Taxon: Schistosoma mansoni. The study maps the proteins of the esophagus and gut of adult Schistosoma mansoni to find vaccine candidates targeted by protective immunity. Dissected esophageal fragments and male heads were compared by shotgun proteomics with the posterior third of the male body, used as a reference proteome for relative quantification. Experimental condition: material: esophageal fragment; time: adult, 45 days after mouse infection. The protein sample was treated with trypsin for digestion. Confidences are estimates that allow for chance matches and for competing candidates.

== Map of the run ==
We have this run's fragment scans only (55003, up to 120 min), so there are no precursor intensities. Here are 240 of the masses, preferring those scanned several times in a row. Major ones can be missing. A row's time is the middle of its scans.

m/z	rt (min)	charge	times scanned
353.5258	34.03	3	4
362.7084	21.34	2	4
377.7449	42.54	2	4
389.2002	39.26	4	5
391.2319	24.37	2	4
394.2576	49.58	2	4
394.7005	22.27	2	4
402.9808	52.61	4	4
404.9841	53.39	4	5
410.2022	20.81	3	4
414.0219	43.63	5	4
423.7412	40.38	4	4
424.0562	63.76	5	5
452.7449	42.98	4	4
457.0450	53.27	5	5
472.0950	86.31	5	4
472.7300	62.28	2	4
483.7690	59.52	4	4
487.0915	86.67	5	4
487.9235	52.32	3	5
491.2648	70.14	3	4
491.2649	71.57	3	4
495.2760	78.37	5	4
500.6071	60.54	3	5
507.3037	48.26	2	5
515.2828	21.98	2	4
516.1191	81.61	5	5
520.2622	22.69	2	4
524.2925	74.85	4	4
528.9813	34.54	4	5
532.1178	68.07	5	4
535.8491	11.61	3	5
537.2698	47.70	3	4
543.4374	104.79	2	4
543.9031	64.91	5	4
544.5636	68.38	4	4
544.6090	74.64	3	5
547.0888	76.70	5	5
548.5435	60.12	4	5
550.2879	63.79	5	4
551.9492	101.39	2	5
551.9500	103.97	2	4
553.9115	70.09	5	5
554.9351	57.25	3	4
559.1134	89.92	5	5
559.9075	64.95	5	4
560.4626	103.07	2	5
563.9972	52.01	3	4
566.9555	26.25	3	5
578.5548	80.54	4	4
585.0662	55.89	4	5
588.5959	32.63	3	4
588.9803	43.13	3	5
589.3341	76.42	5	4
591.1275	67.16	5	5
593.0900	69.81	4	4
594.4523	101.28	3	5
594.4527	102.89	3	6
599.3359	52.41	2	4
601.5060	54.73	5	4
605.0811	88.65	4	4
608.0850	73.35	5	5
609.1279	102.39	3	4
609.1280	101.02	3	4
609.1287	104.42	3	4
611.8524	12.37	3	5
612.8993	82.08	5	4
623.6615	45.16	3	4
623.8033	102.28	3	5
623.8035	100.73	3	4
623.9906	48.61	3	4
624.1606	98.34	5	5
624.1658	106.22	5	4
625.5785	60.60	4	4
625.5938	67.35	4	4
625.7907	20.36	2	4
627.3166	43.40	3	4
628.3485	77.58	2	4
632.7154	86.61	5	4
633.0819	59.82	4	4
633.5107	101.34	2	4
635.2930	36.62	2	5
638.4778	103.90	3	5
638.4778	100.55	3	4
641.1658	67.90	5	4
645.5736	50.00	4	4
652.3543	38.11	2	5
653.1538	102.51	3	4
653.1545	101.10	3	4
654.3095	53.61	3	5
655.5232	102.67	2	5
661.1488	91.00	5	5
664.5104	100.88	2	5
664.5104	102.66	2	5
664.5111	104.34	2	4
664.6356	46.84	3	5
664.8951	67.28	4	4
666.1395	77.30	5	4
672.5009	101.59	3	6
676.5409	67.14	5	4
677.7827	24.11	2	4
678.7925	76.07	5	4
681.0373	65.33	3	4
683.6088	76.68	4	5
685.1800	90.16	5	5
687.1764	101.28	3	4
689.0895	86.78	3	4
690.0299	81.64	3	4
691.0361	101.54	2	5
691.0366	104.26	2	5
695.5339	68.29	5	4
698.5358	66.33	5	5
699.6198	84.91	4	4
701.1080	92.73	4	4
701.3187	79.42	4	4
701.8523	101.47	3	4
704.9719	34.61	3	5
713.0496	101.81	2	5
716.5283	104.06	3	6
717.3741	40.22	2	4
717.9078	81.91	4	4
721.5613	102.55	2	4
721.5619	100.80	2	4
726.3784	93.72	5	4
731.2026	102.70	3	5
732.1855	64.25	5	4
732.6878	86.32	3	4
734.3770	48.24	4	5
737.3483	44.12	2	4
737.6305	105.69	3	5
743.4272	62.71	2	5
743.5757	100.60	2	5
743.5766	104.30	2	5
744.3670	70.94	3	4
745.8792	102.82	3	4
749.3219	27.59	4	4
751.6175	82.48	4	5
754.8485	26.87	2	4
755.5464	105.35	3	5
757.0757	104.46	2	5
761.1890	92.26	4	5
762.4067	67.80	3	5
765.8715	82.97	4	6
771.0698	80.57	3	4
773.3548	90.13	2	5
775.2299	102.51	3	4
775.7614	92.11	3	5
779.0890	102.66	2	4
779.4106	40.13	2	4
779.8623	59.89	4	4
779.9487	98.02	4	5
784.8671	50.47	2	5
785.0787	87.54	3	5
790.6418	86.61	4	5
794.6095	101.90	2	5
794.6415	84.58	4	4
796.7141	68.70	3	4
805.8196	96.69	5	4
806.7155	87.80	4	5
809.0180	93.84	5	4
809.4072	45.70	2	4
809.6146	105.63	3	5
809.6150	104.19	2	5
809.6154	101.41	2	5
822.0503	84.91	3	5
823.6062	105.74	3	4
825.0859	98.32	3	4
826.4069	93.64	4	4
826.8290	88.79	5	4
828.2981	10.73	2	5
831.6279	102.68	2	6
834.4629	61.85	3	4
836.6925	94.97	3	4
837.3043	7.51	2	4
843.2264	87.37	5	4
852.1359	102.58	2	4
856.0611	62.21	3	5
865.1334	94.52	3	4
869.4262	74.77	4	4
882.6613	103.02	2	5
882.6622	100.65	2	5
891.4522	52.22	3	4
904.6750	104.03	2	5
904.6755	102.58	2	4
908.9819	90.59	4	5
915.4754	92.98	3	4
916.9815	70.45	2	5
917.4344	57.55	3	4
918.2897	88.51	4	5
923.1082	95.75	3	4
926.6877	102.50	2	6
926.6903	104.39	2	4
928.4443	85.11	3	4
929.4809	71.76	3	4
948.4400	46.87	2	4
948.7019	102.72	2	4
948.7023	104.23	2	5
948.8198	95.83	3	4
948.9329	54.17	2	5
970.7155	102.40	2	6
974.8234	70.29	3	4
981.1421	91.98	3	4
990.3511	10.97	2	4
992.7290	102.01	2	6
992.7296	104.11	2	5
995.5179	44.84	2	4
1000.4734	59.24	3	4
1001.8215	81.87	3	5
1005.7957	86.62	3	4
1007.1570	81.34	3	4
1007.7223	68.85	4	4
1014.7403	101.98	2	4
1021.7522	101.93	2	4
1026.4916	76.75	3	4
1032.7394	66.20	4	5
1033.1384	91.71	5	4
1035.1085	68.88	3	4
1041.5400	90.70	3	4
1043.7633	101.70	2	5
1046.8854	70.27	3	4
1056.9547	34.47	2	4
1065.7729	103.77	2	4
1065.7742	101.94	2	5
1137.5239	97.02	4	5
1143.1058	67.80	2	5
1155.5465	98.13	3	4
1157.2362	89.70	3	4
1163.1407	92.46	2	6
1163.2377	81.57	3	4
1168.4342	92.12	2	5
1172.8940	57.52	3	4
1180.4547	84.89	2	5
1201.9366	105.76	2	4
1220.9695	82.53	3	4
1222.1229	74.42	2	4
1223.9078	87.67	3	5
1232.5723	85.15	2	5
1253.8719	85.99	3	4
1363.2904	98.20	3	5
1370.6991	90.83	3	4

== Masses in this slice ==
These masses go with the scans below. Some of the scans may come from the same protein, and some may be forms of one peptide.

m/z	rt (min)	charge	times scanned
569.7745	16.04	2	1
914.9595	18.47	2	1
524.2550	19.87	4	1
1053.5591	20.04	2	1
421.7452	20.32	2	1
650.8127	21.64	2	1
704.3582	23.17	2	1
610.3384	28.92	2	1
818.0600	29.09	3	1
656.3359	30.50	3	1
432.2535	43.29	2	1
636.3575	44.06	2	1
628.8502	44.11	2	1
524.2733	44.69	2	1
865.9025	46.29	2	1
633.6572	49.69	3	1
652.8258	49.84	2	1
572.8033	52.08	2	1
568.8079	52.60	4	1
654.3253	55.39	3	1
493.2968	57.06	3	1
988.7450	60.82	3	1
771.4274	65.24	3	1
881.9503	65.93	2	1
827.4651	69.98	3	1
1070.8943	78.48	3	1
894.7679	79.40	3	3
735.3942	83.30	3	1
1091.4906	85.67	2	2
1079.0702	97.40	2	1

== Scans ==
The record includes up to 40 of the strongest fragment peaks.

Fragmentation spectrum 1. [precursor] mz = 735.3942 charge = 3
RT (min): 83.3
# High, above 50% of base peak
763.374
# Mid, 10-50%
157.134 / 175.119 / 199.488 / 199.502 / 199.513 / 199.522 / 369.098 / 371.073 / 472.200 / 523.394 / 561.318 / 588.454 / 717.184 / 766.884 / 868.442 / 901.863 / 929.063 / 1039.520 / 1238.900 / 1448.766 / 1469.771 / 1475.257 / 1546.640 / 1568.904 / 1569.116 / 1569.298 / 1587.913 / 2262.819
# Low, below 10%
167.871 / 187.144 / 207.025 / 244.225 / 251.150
Best hit: ALPSVVNLEELYLSDC(+57.02)ILR
Confidence: low
Alternatives: -
What each peak is: {"157.134": "a2", "175.119": "y1", "561.318": "y4", "763.374": "y6", "1039.520": "y8"}

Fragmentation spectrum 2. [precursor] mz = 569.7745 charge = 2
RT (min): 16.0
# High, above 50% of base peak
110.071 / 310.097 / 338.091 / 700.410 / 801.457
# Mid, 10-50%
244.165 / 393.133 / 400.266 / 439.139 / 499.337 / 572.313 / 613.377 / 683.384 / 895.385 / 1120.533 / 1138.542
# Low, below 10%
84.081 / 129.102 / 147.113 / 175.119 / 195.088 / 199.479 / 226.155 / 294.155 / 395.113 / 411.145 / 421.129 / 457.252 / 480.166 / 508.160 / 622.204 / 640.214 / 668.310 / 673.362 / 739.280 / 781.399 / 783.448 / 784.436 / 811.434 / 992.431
Best hit: C(+39.99)GHTSNVRPK
Confidence: medium
Alternatives: -
What each peak is: {"84.081": "K-17 immonium", "110.071": "H immonium", "129.102": "y1-18", "147.113": "y1", "195.088": "int GH", "226.155": "y2-18", "244.165": "y2", "310.097": "a3", "338.091": "b3", "400.266": "y3", "411.145": "a4", "421.129": "b4-18", "439.139": "b4", "457.252": "int SNVR", "499.337": "y4", "508.160": "b5-18", "613.377": "y5", "622.204": "b6-18", "640.214": "b6", "683.384": "y6-17", "700.410": "y6", "739.280": "b7", "783.448": "y7-18", "784.436": "y7-17", "801.457": "y7", "895.385": "b8", "992.431": "b9", "1138.542": "p"}

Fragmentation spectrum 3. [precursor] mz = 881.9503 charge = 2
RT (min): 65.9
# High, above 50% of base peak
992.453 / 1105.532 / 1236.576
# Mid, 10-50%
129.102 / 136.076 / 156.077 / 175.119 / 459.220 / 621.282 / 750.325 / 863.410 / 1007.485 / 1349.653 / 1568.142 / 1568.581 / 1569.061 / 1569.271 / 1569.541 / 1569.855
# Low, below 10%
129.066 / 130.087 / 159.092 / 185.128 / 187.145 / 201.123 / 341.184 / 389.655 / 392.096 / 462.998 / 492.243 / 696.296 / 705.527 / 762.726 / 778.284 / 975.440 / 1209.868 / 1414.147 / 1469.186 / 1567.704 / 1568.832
Best hit: LATQLMLELEETSER
Confidence: high
Alternatives: -
What each peak is: {"175.119": "y1", "185.128": "b2", "492.243": "y4", "621.282": "y5", "750.325": "y6", "863.410": "y7", "992.453": "y8", "1105.532": "y9", "1236.576": "y10", "1349.653": "y11"}

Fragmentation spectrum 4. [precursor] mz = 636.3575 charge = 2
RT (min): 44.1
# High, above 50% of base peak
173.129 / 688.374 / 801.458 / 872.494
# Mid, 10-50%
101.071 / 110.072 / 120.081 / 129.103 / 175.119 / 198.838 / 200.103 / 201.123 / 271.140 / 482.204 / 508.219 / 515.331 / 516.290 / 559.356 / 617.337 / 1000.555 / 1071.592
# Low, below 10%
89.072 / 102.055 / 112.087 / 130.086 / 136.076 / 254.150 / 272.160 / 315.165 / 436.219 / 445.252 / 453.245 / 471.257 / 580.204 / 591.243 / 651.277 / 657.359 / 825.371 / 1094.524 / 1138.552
Best hit: TVAQAIATAAQAR
Confidence: high
Alternatives: -
What each peak is: {"101.071": "Q immonium", "112.087": "R-17 immonium", "173.129": "a2", "175.119": "y1", "200.103": "int AQ", "201.123": "b2", "254.150": "b3-18", "271.140": "int AQA", "272.160": "b3", "315.165": "int ATAA", "445.252": "y4", "453.245": "b5-18", "471.257": "b5", "516.290": "y5", "617.337": "y6", "688.374": "y7", "801.458": "y8", "872.494": "y9", "1000.555": "y10", "1071.592": "y11"}

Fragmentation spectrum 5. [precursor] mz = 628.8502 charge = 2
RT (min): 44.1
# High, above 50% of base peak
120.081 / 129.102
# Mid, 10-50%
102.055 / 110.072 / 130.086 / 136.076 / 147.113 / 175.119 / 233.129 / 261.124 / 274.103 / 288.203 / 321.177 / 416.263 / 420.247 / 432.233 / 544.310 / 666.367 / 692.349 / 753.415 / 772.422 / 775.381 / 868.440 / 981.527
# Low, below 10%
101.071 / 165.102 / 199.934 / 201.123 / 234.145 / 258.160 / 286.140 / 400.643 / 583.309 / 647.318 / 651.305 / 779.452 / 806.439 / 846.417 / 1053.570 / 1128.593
Best hit: KFLDGIYVSSK
Confidence: high
Alternatives: -
What each peak is: {"120.081": "F immonium", "129.102": "y1-18", "130.086": "y1-17", "136.076": "Y immonium", "147.113": "y1", "234.145": "y2", "258.160": "b2-18", "286.140": "int LDG", "321.177": "y3", "420.247": "y4", "583.309": "y5", "753.415": "y7", "868.440": "y8", "981.527": "y9", "1128.593": "y10"}

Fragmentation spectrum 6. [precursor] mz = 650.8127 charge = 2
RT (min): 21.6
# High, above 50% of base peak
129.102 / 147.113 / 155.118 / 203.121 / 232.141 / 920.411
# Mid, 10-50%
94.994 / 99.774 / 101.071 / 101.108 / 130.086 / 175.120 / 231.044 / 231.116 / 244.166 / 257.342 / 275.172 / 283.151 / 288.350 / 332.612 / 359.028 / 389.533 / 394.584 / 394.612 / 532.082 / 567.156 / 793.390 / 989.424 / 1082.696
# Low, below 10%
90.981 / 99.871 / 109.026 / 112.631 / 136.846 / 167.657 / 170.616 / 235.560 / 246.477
Best hit: unidentified

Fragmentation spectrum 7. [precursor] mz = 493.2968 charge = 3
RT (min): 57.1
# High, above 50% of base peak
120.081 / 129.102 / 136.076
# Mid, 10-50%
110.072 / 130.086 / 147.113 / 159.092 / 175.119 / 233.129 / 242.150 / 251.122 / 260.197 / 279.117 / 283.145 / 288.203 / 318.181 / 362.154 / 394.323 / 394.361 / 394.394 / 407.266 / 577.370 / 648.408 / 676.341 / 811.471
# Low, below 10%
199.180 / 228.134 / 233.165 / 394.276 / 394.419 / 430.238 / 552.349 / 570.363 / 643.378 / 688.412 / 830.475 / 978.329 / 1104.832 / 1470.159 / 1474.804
Best hit: IKLNTPYAGIFLK
Confidence: high
Alternatives: -
What each peak is: {"120.081": "F immonium", "129.102": "y1-18", "130.086": "y1-17", "136.076": "Y immonium", "147.113": "y1", "228.134": "int LN", "242.150": "int AGI", "260.197": "y2", "318.181": "int GIF", "407.266": "y3", "552.349": "b5-18", "570.363": "b5", "577.370": "y5", "648.408": "y6", "811.471": "y7", "830.475": "b7"}

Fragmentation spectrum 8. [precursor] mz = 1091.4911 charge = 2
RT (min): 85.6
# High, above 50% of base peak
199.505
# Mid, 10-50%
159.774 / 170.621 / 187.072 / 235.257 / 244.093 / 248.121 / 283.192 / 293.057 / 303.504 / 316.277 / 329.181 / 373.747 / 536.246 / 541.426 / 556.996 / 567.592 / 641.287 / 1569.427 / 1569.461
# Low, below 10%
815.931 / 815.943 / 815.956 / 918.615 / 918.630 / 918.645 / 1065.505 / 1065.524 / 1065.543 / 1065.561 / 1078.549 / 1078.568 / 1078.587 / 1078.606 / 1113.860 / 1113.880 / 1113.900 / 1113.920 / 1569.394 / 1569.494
Best hit: GEGLEEAMDWLSNTLC(+57.02)TQK
Confidence: low
Alternatives: -
What each peak is: {"187.072": "b2", "244.093": "b3", "536.246": "y4"}

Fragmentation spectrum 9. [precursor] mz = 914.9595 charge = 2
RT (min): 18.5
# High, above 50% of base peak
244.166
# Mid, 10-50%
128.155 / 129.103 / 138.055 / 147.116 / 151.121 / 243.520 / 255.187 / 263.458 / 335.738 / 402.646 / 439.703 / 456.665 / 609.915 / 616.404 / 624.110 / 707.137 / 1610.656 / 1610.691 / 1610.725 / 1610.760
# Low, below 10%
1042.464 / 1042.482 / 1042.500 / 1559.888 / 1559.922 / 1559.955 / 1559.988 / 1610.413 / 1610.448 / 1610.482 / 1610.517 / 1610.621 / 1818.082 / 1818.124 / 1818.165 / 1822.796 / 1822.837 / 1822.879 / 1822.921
Best hit: none found

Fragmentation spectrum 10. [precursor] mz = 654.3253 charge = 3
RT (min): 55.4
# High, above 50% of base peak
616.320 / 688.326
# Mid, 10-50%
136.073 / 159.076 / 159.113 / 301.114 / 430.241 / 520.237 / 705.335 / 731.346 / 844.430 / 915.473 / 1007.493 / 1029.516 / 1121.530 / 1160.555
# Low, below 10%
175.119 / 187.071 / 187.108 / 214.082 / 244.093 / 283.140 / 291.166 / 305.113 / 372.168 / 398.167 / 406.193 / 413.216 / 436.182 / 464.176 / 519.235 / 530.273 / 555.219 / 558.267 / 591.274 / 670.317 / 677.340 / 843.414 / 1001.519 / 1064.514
Best hit: SVYAHFPINMIPANDGSK
Confidence: high
Alternatives: -
What each peak is: {"136.073": "Y immonium", "159.113": "a2", "187.108": "b2", "283.140": "int PAN", "291.166": "y3", "372.168": "int YAH", "398.167": "int PAND", "406.193": "y4", "519.235": "int YAHF", "520.237": "y5", "530.273": "a5", "558.267": "b5", "591.274": "y6", "670.317": "y7-18", "677.340": "b12-17^2", "688.326": "y7", "705.335": "b6", "915.473": "b8", "1001.519": "a9", "1029.516": "b9", "1160.555": "b10"}
Probably mixed in: DAGGYIDWPTGR (2+), giving y1 175.119, b2 187.071, b3 244.093, b4 301.114, y4 430.241, b5 464.176, y5 616.320, y6 731.346, y7 844.430, y8 1007.493, y9 1064.514, y10 1121.530

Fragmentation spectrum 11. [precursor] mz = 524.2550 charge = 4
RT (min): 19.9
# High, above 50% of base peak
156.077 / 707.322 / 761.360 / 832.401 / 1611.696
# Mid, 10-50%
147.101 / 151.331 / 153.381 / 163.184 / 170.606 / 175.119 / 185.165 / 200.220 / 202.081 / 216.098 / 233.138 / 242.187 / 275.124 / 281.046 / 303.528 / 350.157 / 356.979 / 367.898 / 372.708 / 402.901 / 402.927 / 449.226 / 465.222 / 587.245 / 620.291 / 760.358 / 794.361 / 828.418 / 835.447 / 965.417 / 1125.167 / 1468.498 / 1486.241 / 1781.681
Best hit: LKPSSNSNISTGGGSSGNVGHH
Confidence: fairly high
Alternatives: -
What each peak is: {"156.077": "y1", "202.081": "int GGS", "216.098": "int TGG", "242.187": "b2", "275.124": "y2-18", "350.157": "y3", "449.226": "y4", "587.245": "int PSSNSN", "620.291": "y6", "707.322": "y7", "794.361": "y8", "828.418": "b8", "965.417": "y11"}

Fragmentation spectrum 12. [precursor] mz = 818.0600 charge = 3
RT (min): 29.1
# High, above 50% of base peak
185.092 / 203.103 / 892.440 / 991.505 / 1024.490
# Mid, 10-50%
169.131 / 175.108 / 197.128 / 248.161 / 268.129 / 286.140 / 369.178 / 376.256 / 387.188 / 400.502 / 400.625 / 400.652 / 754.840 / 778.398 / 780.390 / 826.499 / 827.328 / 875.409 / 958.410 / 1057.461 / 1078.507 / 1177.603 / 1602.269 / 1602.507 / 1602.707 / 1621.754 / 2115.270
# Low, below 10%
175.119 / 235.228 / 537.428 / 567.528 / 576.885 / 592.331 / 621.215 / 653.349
Best hit: TTTTPVTEGSGDQSVVNGETDKTK
Confidence: fairly high
Alternatives: -
What each peak is: {"175.108": "a2", "185.092": "b2-18", "197.128": "int PV", "203.103": "b2", "248.161": "y2", "286.140": "b3-18", "376.256": "y3", "387.188": "b4-18", "592.331": "y5", "778.398": "y7", "875.409": "y8-17", "892.440": "y8", "991.505": "y9", "1024.490": "y20^2", "1177.603": "y11", "1621.754": "y16"}

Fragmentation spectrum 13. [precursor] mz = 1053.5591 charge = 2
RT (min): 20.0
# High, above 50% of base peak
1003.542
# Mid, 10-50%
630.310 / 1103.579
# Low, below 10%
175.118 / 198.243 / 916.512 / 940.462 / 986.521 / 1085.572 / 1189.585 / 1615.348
Best hit: AFLTVDRLSTLYNNSVHR
Confidence: low
Alternatives: -
What each peak is: {"175.118": "y1", "916.512": "b8", "986.521": "b9-17", "1003.542": "b9", "1103.579": "y9"}

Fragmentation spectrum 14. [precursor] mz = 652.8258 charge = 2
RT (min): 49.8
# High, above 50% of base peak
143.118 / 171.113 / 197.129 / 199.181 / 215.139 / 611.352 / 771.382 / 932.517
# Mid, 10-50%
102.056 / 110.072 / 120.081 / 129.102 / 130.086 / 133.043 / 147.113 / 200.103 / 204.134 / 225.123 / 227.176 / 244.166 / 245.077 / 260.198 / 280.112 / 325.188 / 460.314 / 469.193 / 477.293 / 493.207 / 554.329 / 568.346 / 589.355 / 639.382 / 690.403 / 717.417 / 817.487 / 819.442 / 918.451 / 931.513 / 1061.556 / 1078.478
Best hit: ILC(+57.02)FC(+57.02)GPPGVGK
Confidence: high
Alternatives: -
What each peak is: {"120.081": "F immonium", "129.102": "y1-18", "130.086": "y1-17", "133.043": "C(cam) immonium", "147.113": "y1", "199.181": "a2", "204.134": "y2", "227.176": "b2", "554.329": "y6", "611.352": "y7", "771.382": "y8", "918.451": "y9", "1078.478": "y10"}

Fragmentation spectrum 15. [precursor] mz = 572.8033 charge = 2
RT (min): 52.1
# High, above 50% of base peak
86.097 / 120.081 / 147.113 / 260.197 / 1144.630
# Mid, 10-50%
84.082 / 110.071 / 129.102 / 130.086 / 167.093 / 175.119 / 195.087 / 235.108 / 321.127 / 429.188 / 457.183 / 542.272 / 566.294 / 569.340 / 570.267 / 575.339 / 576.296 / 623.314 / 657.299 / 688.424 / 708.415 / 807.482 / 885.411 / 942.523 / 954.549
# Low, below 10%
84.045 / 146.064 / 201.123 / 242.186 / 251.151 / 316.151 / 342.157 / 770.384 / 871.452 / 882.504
Best hit: DFGHLSLDIK
Confidence: high
Alternatives: -
What each peak is: {"84.082": "K-17 immonium", "86.097": "L/I immonium", "110.071": "H immonium", "120.081": "F immonium", "129.102": "y1-18", "130.086": "y1-17", "147.113": "y1", "167.093": "int GH-28", "195.087": "int GH", "201.123": "int LS", "235.108": "a2", "242.186": "y2-18", "251.151": "int HL", "260.197": "y2", "316.151": "int SLD", "342.157": "int FGH", "429.188": "a4", "457.183": "b4", "542.272": "a5", "570.267": "b5", "575.339": "y5", "657.299": "b6", "688.424": "y6", "770.384": "b7", "882.504": "y8", "885.411": "b8"}

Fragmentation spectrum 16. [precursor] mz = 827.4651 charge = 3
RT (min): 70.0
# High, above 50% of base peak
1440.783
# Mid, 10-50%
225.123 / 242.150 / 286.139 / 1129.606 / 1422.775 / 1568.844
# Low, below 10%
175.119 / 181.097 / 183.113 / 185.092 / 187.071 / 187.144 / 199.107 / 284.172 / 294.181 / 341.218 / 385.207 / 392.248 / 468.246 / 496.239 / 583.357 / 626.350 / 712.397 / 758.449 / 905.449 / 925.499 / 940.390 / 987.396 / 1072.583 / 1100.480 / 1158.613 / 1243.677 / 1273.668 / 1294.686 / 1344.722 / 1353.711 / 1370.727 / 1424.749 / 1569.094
Best hit: LQVGEVVTTIPTIGFNVETVVHK
Confidence: fairly high
Alternatives: -
What each peak is: {"181.097": "int PT-18", "187.071": "int GE", "199.107": "int PT", "225.123": "b2-17", "242.150": "b2", "284.172": "y2", "286.139": "int VGE", "341.218": "b3", "385.207": "int VGEV", "583.357": "y5", "626.350": "b6", "712.397": "y6", "1072.583": "y9", "1129.606": "y10", "1422.775": "y13-18", "1440.783": "y13"}

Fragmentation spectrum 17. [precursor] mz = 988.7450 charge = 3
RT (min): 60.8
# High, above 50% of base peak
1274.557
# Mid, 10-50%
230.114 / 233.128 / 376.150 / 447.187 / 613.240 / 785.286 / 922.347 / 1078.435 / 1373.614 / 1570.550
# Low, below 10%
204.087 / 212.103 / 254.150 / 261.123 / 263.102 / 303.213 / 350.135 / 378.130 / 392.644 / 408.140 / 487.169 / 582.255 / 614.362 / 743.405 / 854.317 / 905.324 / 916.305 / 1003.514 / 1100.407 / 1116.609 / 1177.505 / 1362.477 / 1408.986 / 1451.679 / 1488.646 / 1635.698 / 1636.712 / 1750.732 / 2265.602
Best hit: TQPYDAYEDMDFDVPVGVHGDC(+57.02)YDR
Confidence: fairly high
Alternatives: -
What each peak is: {"212.103": "b2-18", "230.114": "b2", "233.128": "int PY-28", "254.150": "int PVG", "261.123": "int PY", "263.102": "int DF", "350.135": "int YDA", "376.150": "int PYD", "378.130": "int DFD", "408.140": "int YED", "447.187": "int PYDA", "613.240": "y4", "785.286": "y6", "905.324": "y7-17", "922.347": "y7", "1078.435": "y9", "1177.505": "y10", "1274.557": "y11", "1373.614": "y12", "1488.646": "y13", "1635.698": "y14", "1750.732": "y15"}

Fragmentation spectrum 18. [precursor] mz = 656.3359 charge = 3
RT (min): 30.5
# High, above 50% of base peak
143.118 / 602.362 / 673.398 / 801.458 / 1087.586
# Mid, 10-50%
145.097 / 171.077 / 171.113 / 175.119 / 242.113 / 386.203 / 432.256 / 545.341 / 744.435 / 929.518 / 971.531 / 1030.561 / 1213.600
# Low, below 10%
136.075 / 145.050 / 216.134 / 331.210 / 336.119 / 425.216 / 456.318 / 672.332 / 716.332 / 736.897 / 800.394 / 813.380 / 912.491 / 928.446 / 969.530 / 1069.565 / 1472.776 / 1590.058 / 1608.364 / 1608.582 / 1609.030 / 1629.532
Best hit: unknown

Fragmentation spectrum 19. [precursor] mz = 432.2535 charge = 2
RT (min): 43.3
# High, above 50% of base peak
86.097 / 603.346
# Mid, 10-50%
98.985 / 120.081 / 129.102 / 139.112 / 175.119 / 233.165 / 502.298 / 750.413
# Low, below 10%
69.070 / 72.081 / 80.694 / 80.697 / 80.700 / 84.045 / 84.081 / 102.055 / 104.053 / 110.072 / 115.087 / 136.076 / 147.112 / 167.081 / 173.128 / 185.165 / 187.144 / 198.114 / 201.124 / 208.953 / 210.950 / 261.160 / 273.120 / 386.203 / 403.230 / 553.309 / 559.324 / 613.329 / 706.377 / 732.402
Best hit: IFTVIDR
Confidence: high
Alternatives: -
What each peak is: {"72.081": "V immonium", "86.097": "L/I immonium", "120.081": "F immonium", "173.128": "int TV-28", "175.119": "y1", "201.124": "int TV", "233.165": "a2", "261.160": "b2", "273.120": "y2-17", "386.203": "y3-17", "403.230": "y3", "502.298": "y4", "603.346": "y5", "732.402": "y6-18", "750.413": "y6"}

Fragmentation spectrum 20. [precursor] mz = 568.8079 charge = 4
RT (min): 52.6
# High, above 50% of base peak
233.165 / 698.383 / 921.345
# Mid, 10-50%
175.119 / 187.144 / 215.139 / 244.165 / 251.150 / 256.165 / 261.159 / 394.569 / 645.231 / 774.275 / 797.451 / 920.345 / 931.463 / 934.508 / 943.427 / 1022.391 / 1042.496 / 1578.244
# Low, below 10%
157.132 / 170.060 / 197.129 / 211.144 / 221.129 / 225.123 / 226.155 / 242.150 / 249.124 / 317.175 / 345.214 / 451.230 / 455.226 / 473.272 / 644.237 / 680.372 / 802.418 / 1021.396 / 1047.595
Best hit: AALFLQESDIHLHVPQGATPK
Confidence: fairly high
Alternatives: -
What each peak is: {"226.155": "y2-18", "244.165": "y2", "256.165": "b3", "345.214": "y3", "455.226": "int PQGAT", "473.272": "y5", "680.372": "y7-18", "698.383": "y7", "797.451": "y8", "934.508": "y9", "1047.595": "y10"}

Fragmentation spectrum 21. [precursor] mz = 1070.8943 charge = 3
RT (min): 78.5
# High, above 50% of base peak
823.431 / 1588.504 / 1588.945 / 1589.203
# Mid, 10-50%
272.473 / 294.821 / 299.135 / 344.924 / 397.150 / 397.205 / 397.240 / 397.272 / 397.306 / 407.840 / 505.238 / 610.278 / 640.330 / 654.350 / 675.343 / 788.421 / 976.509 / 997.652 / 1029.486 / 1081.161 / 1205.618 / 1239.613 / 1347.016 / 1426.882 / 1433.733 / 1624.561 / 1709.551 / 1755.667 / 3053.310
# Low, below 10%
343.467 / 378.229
Best hit: EIPSNIPLPPYITNEVDLTQSTIAVQSDR
Confidence: fairly high
Alternatives: -
What each peak is: {"505.238": "y4", "654.350": "b6", "675.343": "y6", "788.421": "y7", "976.509": "y9", "1205.618": "y11", "1433.733": "y13"}

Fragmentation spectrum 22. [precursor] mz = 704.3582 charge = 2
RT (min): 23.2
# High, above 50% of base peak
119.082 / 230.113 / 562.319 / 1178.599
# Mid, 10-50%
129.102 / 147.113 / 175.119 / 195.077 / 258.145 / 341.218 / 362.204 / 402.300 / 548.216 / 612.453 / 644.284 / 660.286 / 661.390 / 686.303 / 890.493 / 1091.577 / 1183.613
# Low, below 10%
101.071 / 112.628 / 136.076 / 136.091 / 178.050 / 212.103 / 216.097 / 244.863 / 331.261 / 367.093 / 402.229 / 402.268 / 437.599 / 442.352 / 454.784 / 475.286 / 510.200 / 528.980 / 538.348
Best hit: TQSSNTQVSLSQK
Confidence: high
Alternatives: -
What each peak is: {"101.071": "Q immonium", "129.102": "y1-18", "147.113": "y1", "212.103": "b2-18", "216.097": "int QS", "230.113": "b2", "258.145": "y2-17", "362.204": "y3", "475.286": "y4", "562.319": "y5", "661.390": "y6", "890.493": "y8", "1091.577": "y10", "1178.599": "y11"}

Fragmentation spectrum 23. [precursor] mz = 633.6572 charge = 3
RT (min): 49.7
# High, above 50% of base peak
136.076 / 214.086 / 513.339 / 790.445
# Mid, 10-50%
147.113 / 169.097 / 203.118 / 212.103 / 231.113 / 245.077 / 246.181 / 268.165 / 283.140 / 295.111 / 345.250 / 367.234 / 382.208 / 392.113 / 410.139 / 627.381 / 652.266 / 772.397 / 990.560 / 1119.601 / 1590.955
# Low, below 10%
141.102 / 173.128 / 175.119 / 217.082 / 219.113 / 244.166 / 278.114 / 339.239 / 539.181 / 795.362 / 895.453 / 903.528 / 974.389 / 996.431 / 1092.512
Best hit: FM(+15.99)DELKESLYNPAVVK
Confidence: high
Alternatives: -
What each peak is: {"136.076": "Y immonium", "141.102": "int PA-28", "147.113": "y1", "169.097": "int PA", "173.128": "y3^2", "212.103": "int NP", "217.082": "int ES", "231.113": "b2-64", "245.077": "int DE", "246.181": "y2", "268.165": "int PAV", "278.114": "int YN", "283.140": "int NPA", "295.111": "b2", "345.250": "y3", "367.234": "int PAVV", "382.208": "int NPAV", "392.113": "int M(+15.99)DE", "410.139": "b3", "513.339": "y5", "539.181": "b4", "627.381": "y6", "652.266": "b5", "790.445": "y7", "903.528": "y8", "990.560": "y9", "996.431": "b8", "1119.601": "y10"}

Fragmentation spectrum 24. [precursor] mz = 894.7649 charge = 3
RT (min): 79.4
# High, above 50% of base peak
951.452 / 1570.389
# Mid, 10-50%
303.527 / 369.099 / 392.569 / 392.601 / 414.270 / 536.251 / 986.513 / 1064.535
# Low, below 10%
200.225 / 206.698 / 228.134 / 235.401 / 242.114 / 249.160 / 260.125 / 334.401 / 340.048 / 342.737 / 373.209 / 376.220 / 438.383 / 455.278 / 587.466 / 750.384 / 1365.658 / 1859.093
Best hit: TSALKGEGLEEAMDWLSNTLC(+57.02)TQK
Confidence: fairly high
Alternatives: -
What each peak is: {"242.114": "b3-18", "260.125": "b3", "373.209": "b4", "376.220": "y3", "536.251": "y4", "750.384": "y6", "951.452": "y8", "986.513": "b10", "1064.535": "y9", "1365.658": "y11"}

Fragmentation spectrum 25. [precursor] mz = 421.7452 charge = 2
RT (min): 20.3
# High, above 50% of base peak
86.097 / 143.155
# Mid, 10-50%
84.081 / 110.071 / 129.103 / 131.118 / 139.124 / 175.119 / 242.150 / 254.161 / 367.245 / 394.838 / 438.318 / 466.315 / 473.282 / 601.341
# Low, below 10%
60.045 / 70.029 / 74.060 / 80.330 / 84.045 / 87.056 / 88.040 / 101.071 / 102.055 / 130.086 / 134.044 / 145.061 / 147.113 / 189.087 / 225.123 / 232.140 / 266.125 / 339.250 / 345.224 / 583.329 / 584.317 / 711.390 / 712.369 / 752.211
Best hit: LQQQIGR
Confidence: high
Alternatives: -
What each peak is: {"84.045": "Q-17 immonium", "86.097": "L/I immonium", "101.071": "Q immonium", "175.119": "y1", "225.123": "b2-17", "232.140": "y2", "242.150": "b2", "345.224": "y3", "473.282": "y4", "584.317": "y5-17", "601.341": "y5", "712.369": "y6-17"}

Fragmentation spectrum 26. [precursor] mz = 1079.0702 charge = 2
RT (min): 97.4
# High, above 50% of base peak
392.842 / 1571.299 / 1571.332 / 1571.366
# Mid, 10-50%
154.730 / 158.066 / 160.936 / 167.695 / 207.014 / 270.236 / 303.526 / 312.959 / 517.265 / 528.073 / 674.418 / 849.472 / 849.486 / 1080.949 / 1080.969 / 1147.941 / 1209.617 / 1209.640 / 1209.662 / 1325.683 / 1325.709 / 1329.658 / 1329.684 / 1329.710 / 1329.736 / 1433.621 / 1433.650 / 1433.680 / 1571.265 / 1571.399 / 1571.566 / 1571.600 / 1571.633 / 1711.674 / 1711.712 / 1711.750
Best hit: unassigned

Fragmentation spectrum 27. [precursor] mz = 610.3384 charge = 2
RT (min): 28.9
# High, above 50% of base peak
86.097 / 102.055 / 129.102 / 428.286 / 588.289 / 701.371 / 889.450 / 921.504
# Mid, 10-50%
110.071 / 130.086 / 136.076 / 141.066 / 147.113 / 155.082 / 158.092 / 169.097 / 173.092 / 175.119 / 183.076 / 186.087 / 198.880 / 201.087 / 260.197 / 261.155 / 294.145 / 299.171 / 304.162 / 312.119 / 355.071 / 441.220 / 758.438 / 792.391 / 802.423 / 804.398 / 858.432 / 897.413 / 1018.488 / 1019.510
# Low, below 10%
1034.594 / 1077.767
Best hit: NALYSKDPALK
Confidence: high
Alternatives: -
What each peak is: {"86.097": "L/I immonium", "129.102": "y1-18", "130.086": "y1-17", "136.076": "Y immonium", "147.113": "y1", "158.092": "a2", "169.097": "int PA", "186.087": "b2", "260.197": "y2", "299.171": "b3", "428.286": "y4", "758.438": "y7", "792.391": "b7", "889.450": "b8", "921.504": "y8", "1034.594": "y9"}

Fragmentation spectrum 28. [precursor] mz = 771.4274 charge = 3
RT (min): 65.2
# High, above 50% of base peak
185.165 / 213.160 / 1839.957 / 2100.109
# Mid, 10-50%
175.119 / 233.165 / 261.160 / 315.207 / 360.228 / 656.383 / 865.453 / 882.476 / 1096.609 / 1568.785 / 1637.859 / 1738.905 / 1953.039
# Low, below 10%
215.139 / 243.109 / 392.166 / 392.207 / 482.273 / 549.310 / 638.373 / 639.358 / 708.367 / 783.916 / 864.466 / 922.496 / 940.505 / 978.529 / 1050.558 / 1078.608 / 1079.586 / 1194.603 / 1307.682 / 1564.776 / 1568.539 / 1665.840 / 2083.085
Best hit: VLFITTANQLDTIPEPLRDR
Confidence: high
Alternatives: -
What each peak is: {"175.119": "y1", "185.165": "a2", "213.160": "b2", "215.139": "int IT", "233.165": "int LF-28", "243.109": "int NQ", "261.160": "int LF", "360.228": "b3", "482.273": "int PLRD", "638.373": "y5-18", "639.358": "y5-17", "656.383": "y5", "708.367": "int PEPLRD", "783.916": "y13^2", "864.466": "y7-18", "865.453": "y7-17", "882.476": "y7", "978.529": "y8-17", "1050.558": "y18^2", "1078.608": "y9-18", "1079.586": "y9-17", "1096.609": "y9", "1194.603": "y10-17", "1637.859": "y14", "1738.905": "y15", "1839.957": "y16", "1953.039": "y17", "2083.085": "y18-17", "2100.109": "y18"}

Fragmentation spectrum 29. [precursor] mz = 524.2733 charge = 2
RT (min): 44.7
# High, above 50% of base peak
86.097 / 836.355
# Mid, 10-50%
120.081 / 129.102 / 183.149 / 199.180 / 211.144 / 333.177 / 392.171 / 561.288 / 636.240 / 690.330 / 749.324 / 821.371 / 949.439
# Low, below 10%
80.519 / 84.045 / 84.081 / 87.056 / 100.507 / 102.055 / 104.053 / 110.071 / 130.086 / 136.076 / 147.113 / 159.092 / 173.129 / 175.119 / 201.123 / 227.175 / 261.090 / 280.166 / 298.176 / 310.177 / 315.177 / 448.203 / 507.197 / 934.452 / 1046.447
Best hit: LIMELDGEK
Confidence: high
Alternatives: -
What each peak is: {"84.045": "E-18 immonium", "84.081": "K-17 immonium", "86.097": "L/I immonium", "102.055": "E immonium", "104.053": "M immonium", "129.102": "y1-18", "130.086": "y1-17", "147.113": "y1", "199.180": "a2", "227.175": "b2", "261.090": "int ME", "333.177": "y3", "448.203": "y4", "561.288": "y5", "690.330": "y6", "821.371": "y7", "934.452": "y8"}

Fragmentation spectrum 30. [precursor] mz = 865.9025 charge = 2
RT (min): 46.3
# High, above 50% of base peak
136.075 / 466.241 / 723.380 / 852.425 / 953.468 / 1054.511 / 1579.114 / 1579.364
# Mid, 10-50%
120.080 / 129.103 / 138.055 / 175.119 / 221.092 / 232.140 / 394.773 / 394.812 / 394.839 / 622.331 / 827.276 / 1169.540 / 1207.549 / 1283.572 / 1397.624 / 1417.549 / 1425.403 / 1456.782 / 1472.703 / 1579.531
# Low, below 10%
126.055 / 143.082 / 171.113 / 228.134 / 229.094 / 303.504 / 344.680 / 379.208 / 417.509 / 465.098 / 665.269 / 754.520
Best hit: YGLNNDTTETGVSFGR
Confidence: high
Alternatives: -
What each peak is: {"120.080": "F immonium", "136.075": "Y immonium", "171.113": "int GL", "175.119": "y1", "221.092": "b2", "228.134": "int LN", "229.094": "int NN", "232.140": "y2", "379.208": "y3", "466.241": "y4", "622.331": "y6", "723.380": "y7", "852.425": "y8", "953.468": "y9", "1054.511": "y10", "1169.540": "y11", "1283.572": "y12", "1397.624": "y13"}

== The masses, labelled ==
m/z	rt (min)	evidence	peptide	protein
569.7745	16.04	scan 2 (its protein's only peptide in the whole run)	C(+39.99)GHTSNVRPK (uncertain)	Ubiquitin-ribosomal protein eL40 fusion protein (C4QL66), if the peptide is right (rests on one peptide)
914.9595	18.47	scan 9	unknown	-
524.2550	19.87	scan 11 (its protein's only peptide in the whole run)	LKPSSNSNISTGGGSSGNVGHH	RUN domain-containing protein (A0A3Q0KGQ0) (rests on one peptide)
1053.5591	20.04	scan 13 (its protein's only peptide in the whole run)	AFLTVDRLSTLYNNSVHR (uncertain)	Putative transient receptor potential cation channel,subfamily m, member (A0A3Q0KRY5), if the peptide is right (rests on one peptide)
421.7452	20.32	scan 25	LQQQIGR	Lon protease homolog, mitochondrial (A0A3Q0KL23)
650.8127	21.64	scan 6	unknown	-
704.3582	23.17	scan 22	TQSSNTQVSLSQK	Smdr2 (A0A3Q0KG70)
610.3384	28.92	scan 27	NALYSKDPALK	Putative importin beta-1 (G4VHN1)
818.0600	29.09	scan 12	TTTTPVTEGSGDQSVVNGETDKTK	Putative importin beta-1 (G4VHN1)
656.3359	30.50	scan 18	unknown	-
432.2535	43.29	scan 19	IFTVIDR	Smdr2 (A0A3Q0KG70)
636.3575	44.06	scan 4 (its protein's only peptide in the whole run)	TVAQAIATAAQAR	Pre-mRNA processing protein prp39-related (A0A3Q0KT32) (rests on one peptide)
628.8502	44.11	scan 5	KFLDGIYVSSK	Large ribosomal subunit protein uL6 (G4VG38)
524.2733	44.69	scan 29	LIMELDGEK	Complex I-49kD (A0A5K4FC35)
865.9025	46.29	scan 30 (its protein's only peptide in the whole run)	YGLNNDTTETGVSFGR	Ig-like domain-containing protein (A0A3Q0KPF1) (rests on one peptide)
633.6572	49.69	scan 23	FM(+15.99)DELKESLYNPAVVK	Complex I-49kD (A0A5K4FC35)
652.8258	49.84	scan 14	ILC(+57.02)FC(+57.02)GPPGVGK	Lon protease homolog, mitochondrial (A0A3Q0KL23)
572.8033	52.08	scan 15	DFGHLSLDIK	Large ribosomal subunit protein uL6 (G4VG38)
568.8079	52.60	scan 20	AALFLQESDIHLHVPQGATPK	Lon protease homolog, mitochondrial (A0A3Q0KL23)
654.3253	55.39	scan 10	SVYAHFPINMIPANDGSK	Large ribosomal subunit protein uL6 (G4VG38)
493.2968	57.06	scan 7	IKLNTPYAGIFLK	Lon protease homolog, mitochondrial (A0A3Q0KL23)
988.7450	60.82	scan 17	TQPYDAYEDMDFDVPVGVHGDC(+57.02)YDR	Complex I-49kD (A0A5K4FC35)
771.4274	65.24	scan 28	VLFITTANQLDTIPEPLRDR	Lon protease homolog, mitochondrial (A0A3Q0KL23)
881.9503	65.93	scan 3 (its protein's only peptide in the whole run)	LATQLMLELEETSER	N-alpha-acetyltransferase 20 (G4V8W8) (rests on one peptide)
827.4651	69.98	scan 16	LQVGEVVTTIPTIGFNVETVVHK	ADP-ribosylation factor-like protein 1 (G4LXT7)
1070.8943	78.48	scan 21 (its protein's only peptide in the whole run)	EIPSNIPLPPYITNEVDLTQSTIAVQSDR	Methionine aminopeptidase (A0A5K4F1Q3) (rests on one peptide)
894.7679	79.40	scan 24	TSALKGEGLEEAMDWLSNTLC(+57.02)TQK	ADP-ribosylation factor-like protein 1 (G4LXT7)
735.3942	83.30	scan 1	ALPSVVNLEELYLSDC(+57.02)ILR (uncertain)	Putative ran gtpase-activating protein (G4VD08), if the peptide is right
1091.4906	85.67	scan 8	GEGLEEAMDWLSNTLC(+57.02)TQK (uncertain)	ADP-ribosylation factor-like protein 1 (G4LXT7), if the peptide is right
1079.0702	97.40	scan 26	unknown	-

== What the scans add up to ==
- Scans 5, 10 and 15: 3 peptides of Large ribosomal subunit protein uL6 (G4VG38). These scans cover residues 37-46, 91-108 and 170-180 of its 186 residues.
- Scans 7, 14, 20, 25 and 28: 5 peptides of Lon protease homolog, mitochondrial (A0A3Q0KL23). These scans cover residues 177-189, 450-456, 593-604, 708-727 and 955-975 of its 1072 residues.
- Scans 12 and 27: 2 peptides of Putative importin beta-1 (G4VHN1). These scans cover residues 67-77 and 622-645 of its 926 residues.
- Scans 16 and 24: 2 peptides of ADP-ribosylation factor-like protein 1 (G4LXT7). These scans cover residues 36-58 and 157-180 of its 180 residues. Scan 8 may belong here too.
- Scans 17, 23 and 29: 3 peptides of Complex I-49kD (A0A5K4FC35). These scans cover residues 41-56, 94-102 and 302-326 of its 460 residues.
- Scans 19 and 22: 2 peptides of Smdr2 (A0A3Q0KG70). These scans cover residues 4-16 and 983-989 of its 1255 residues.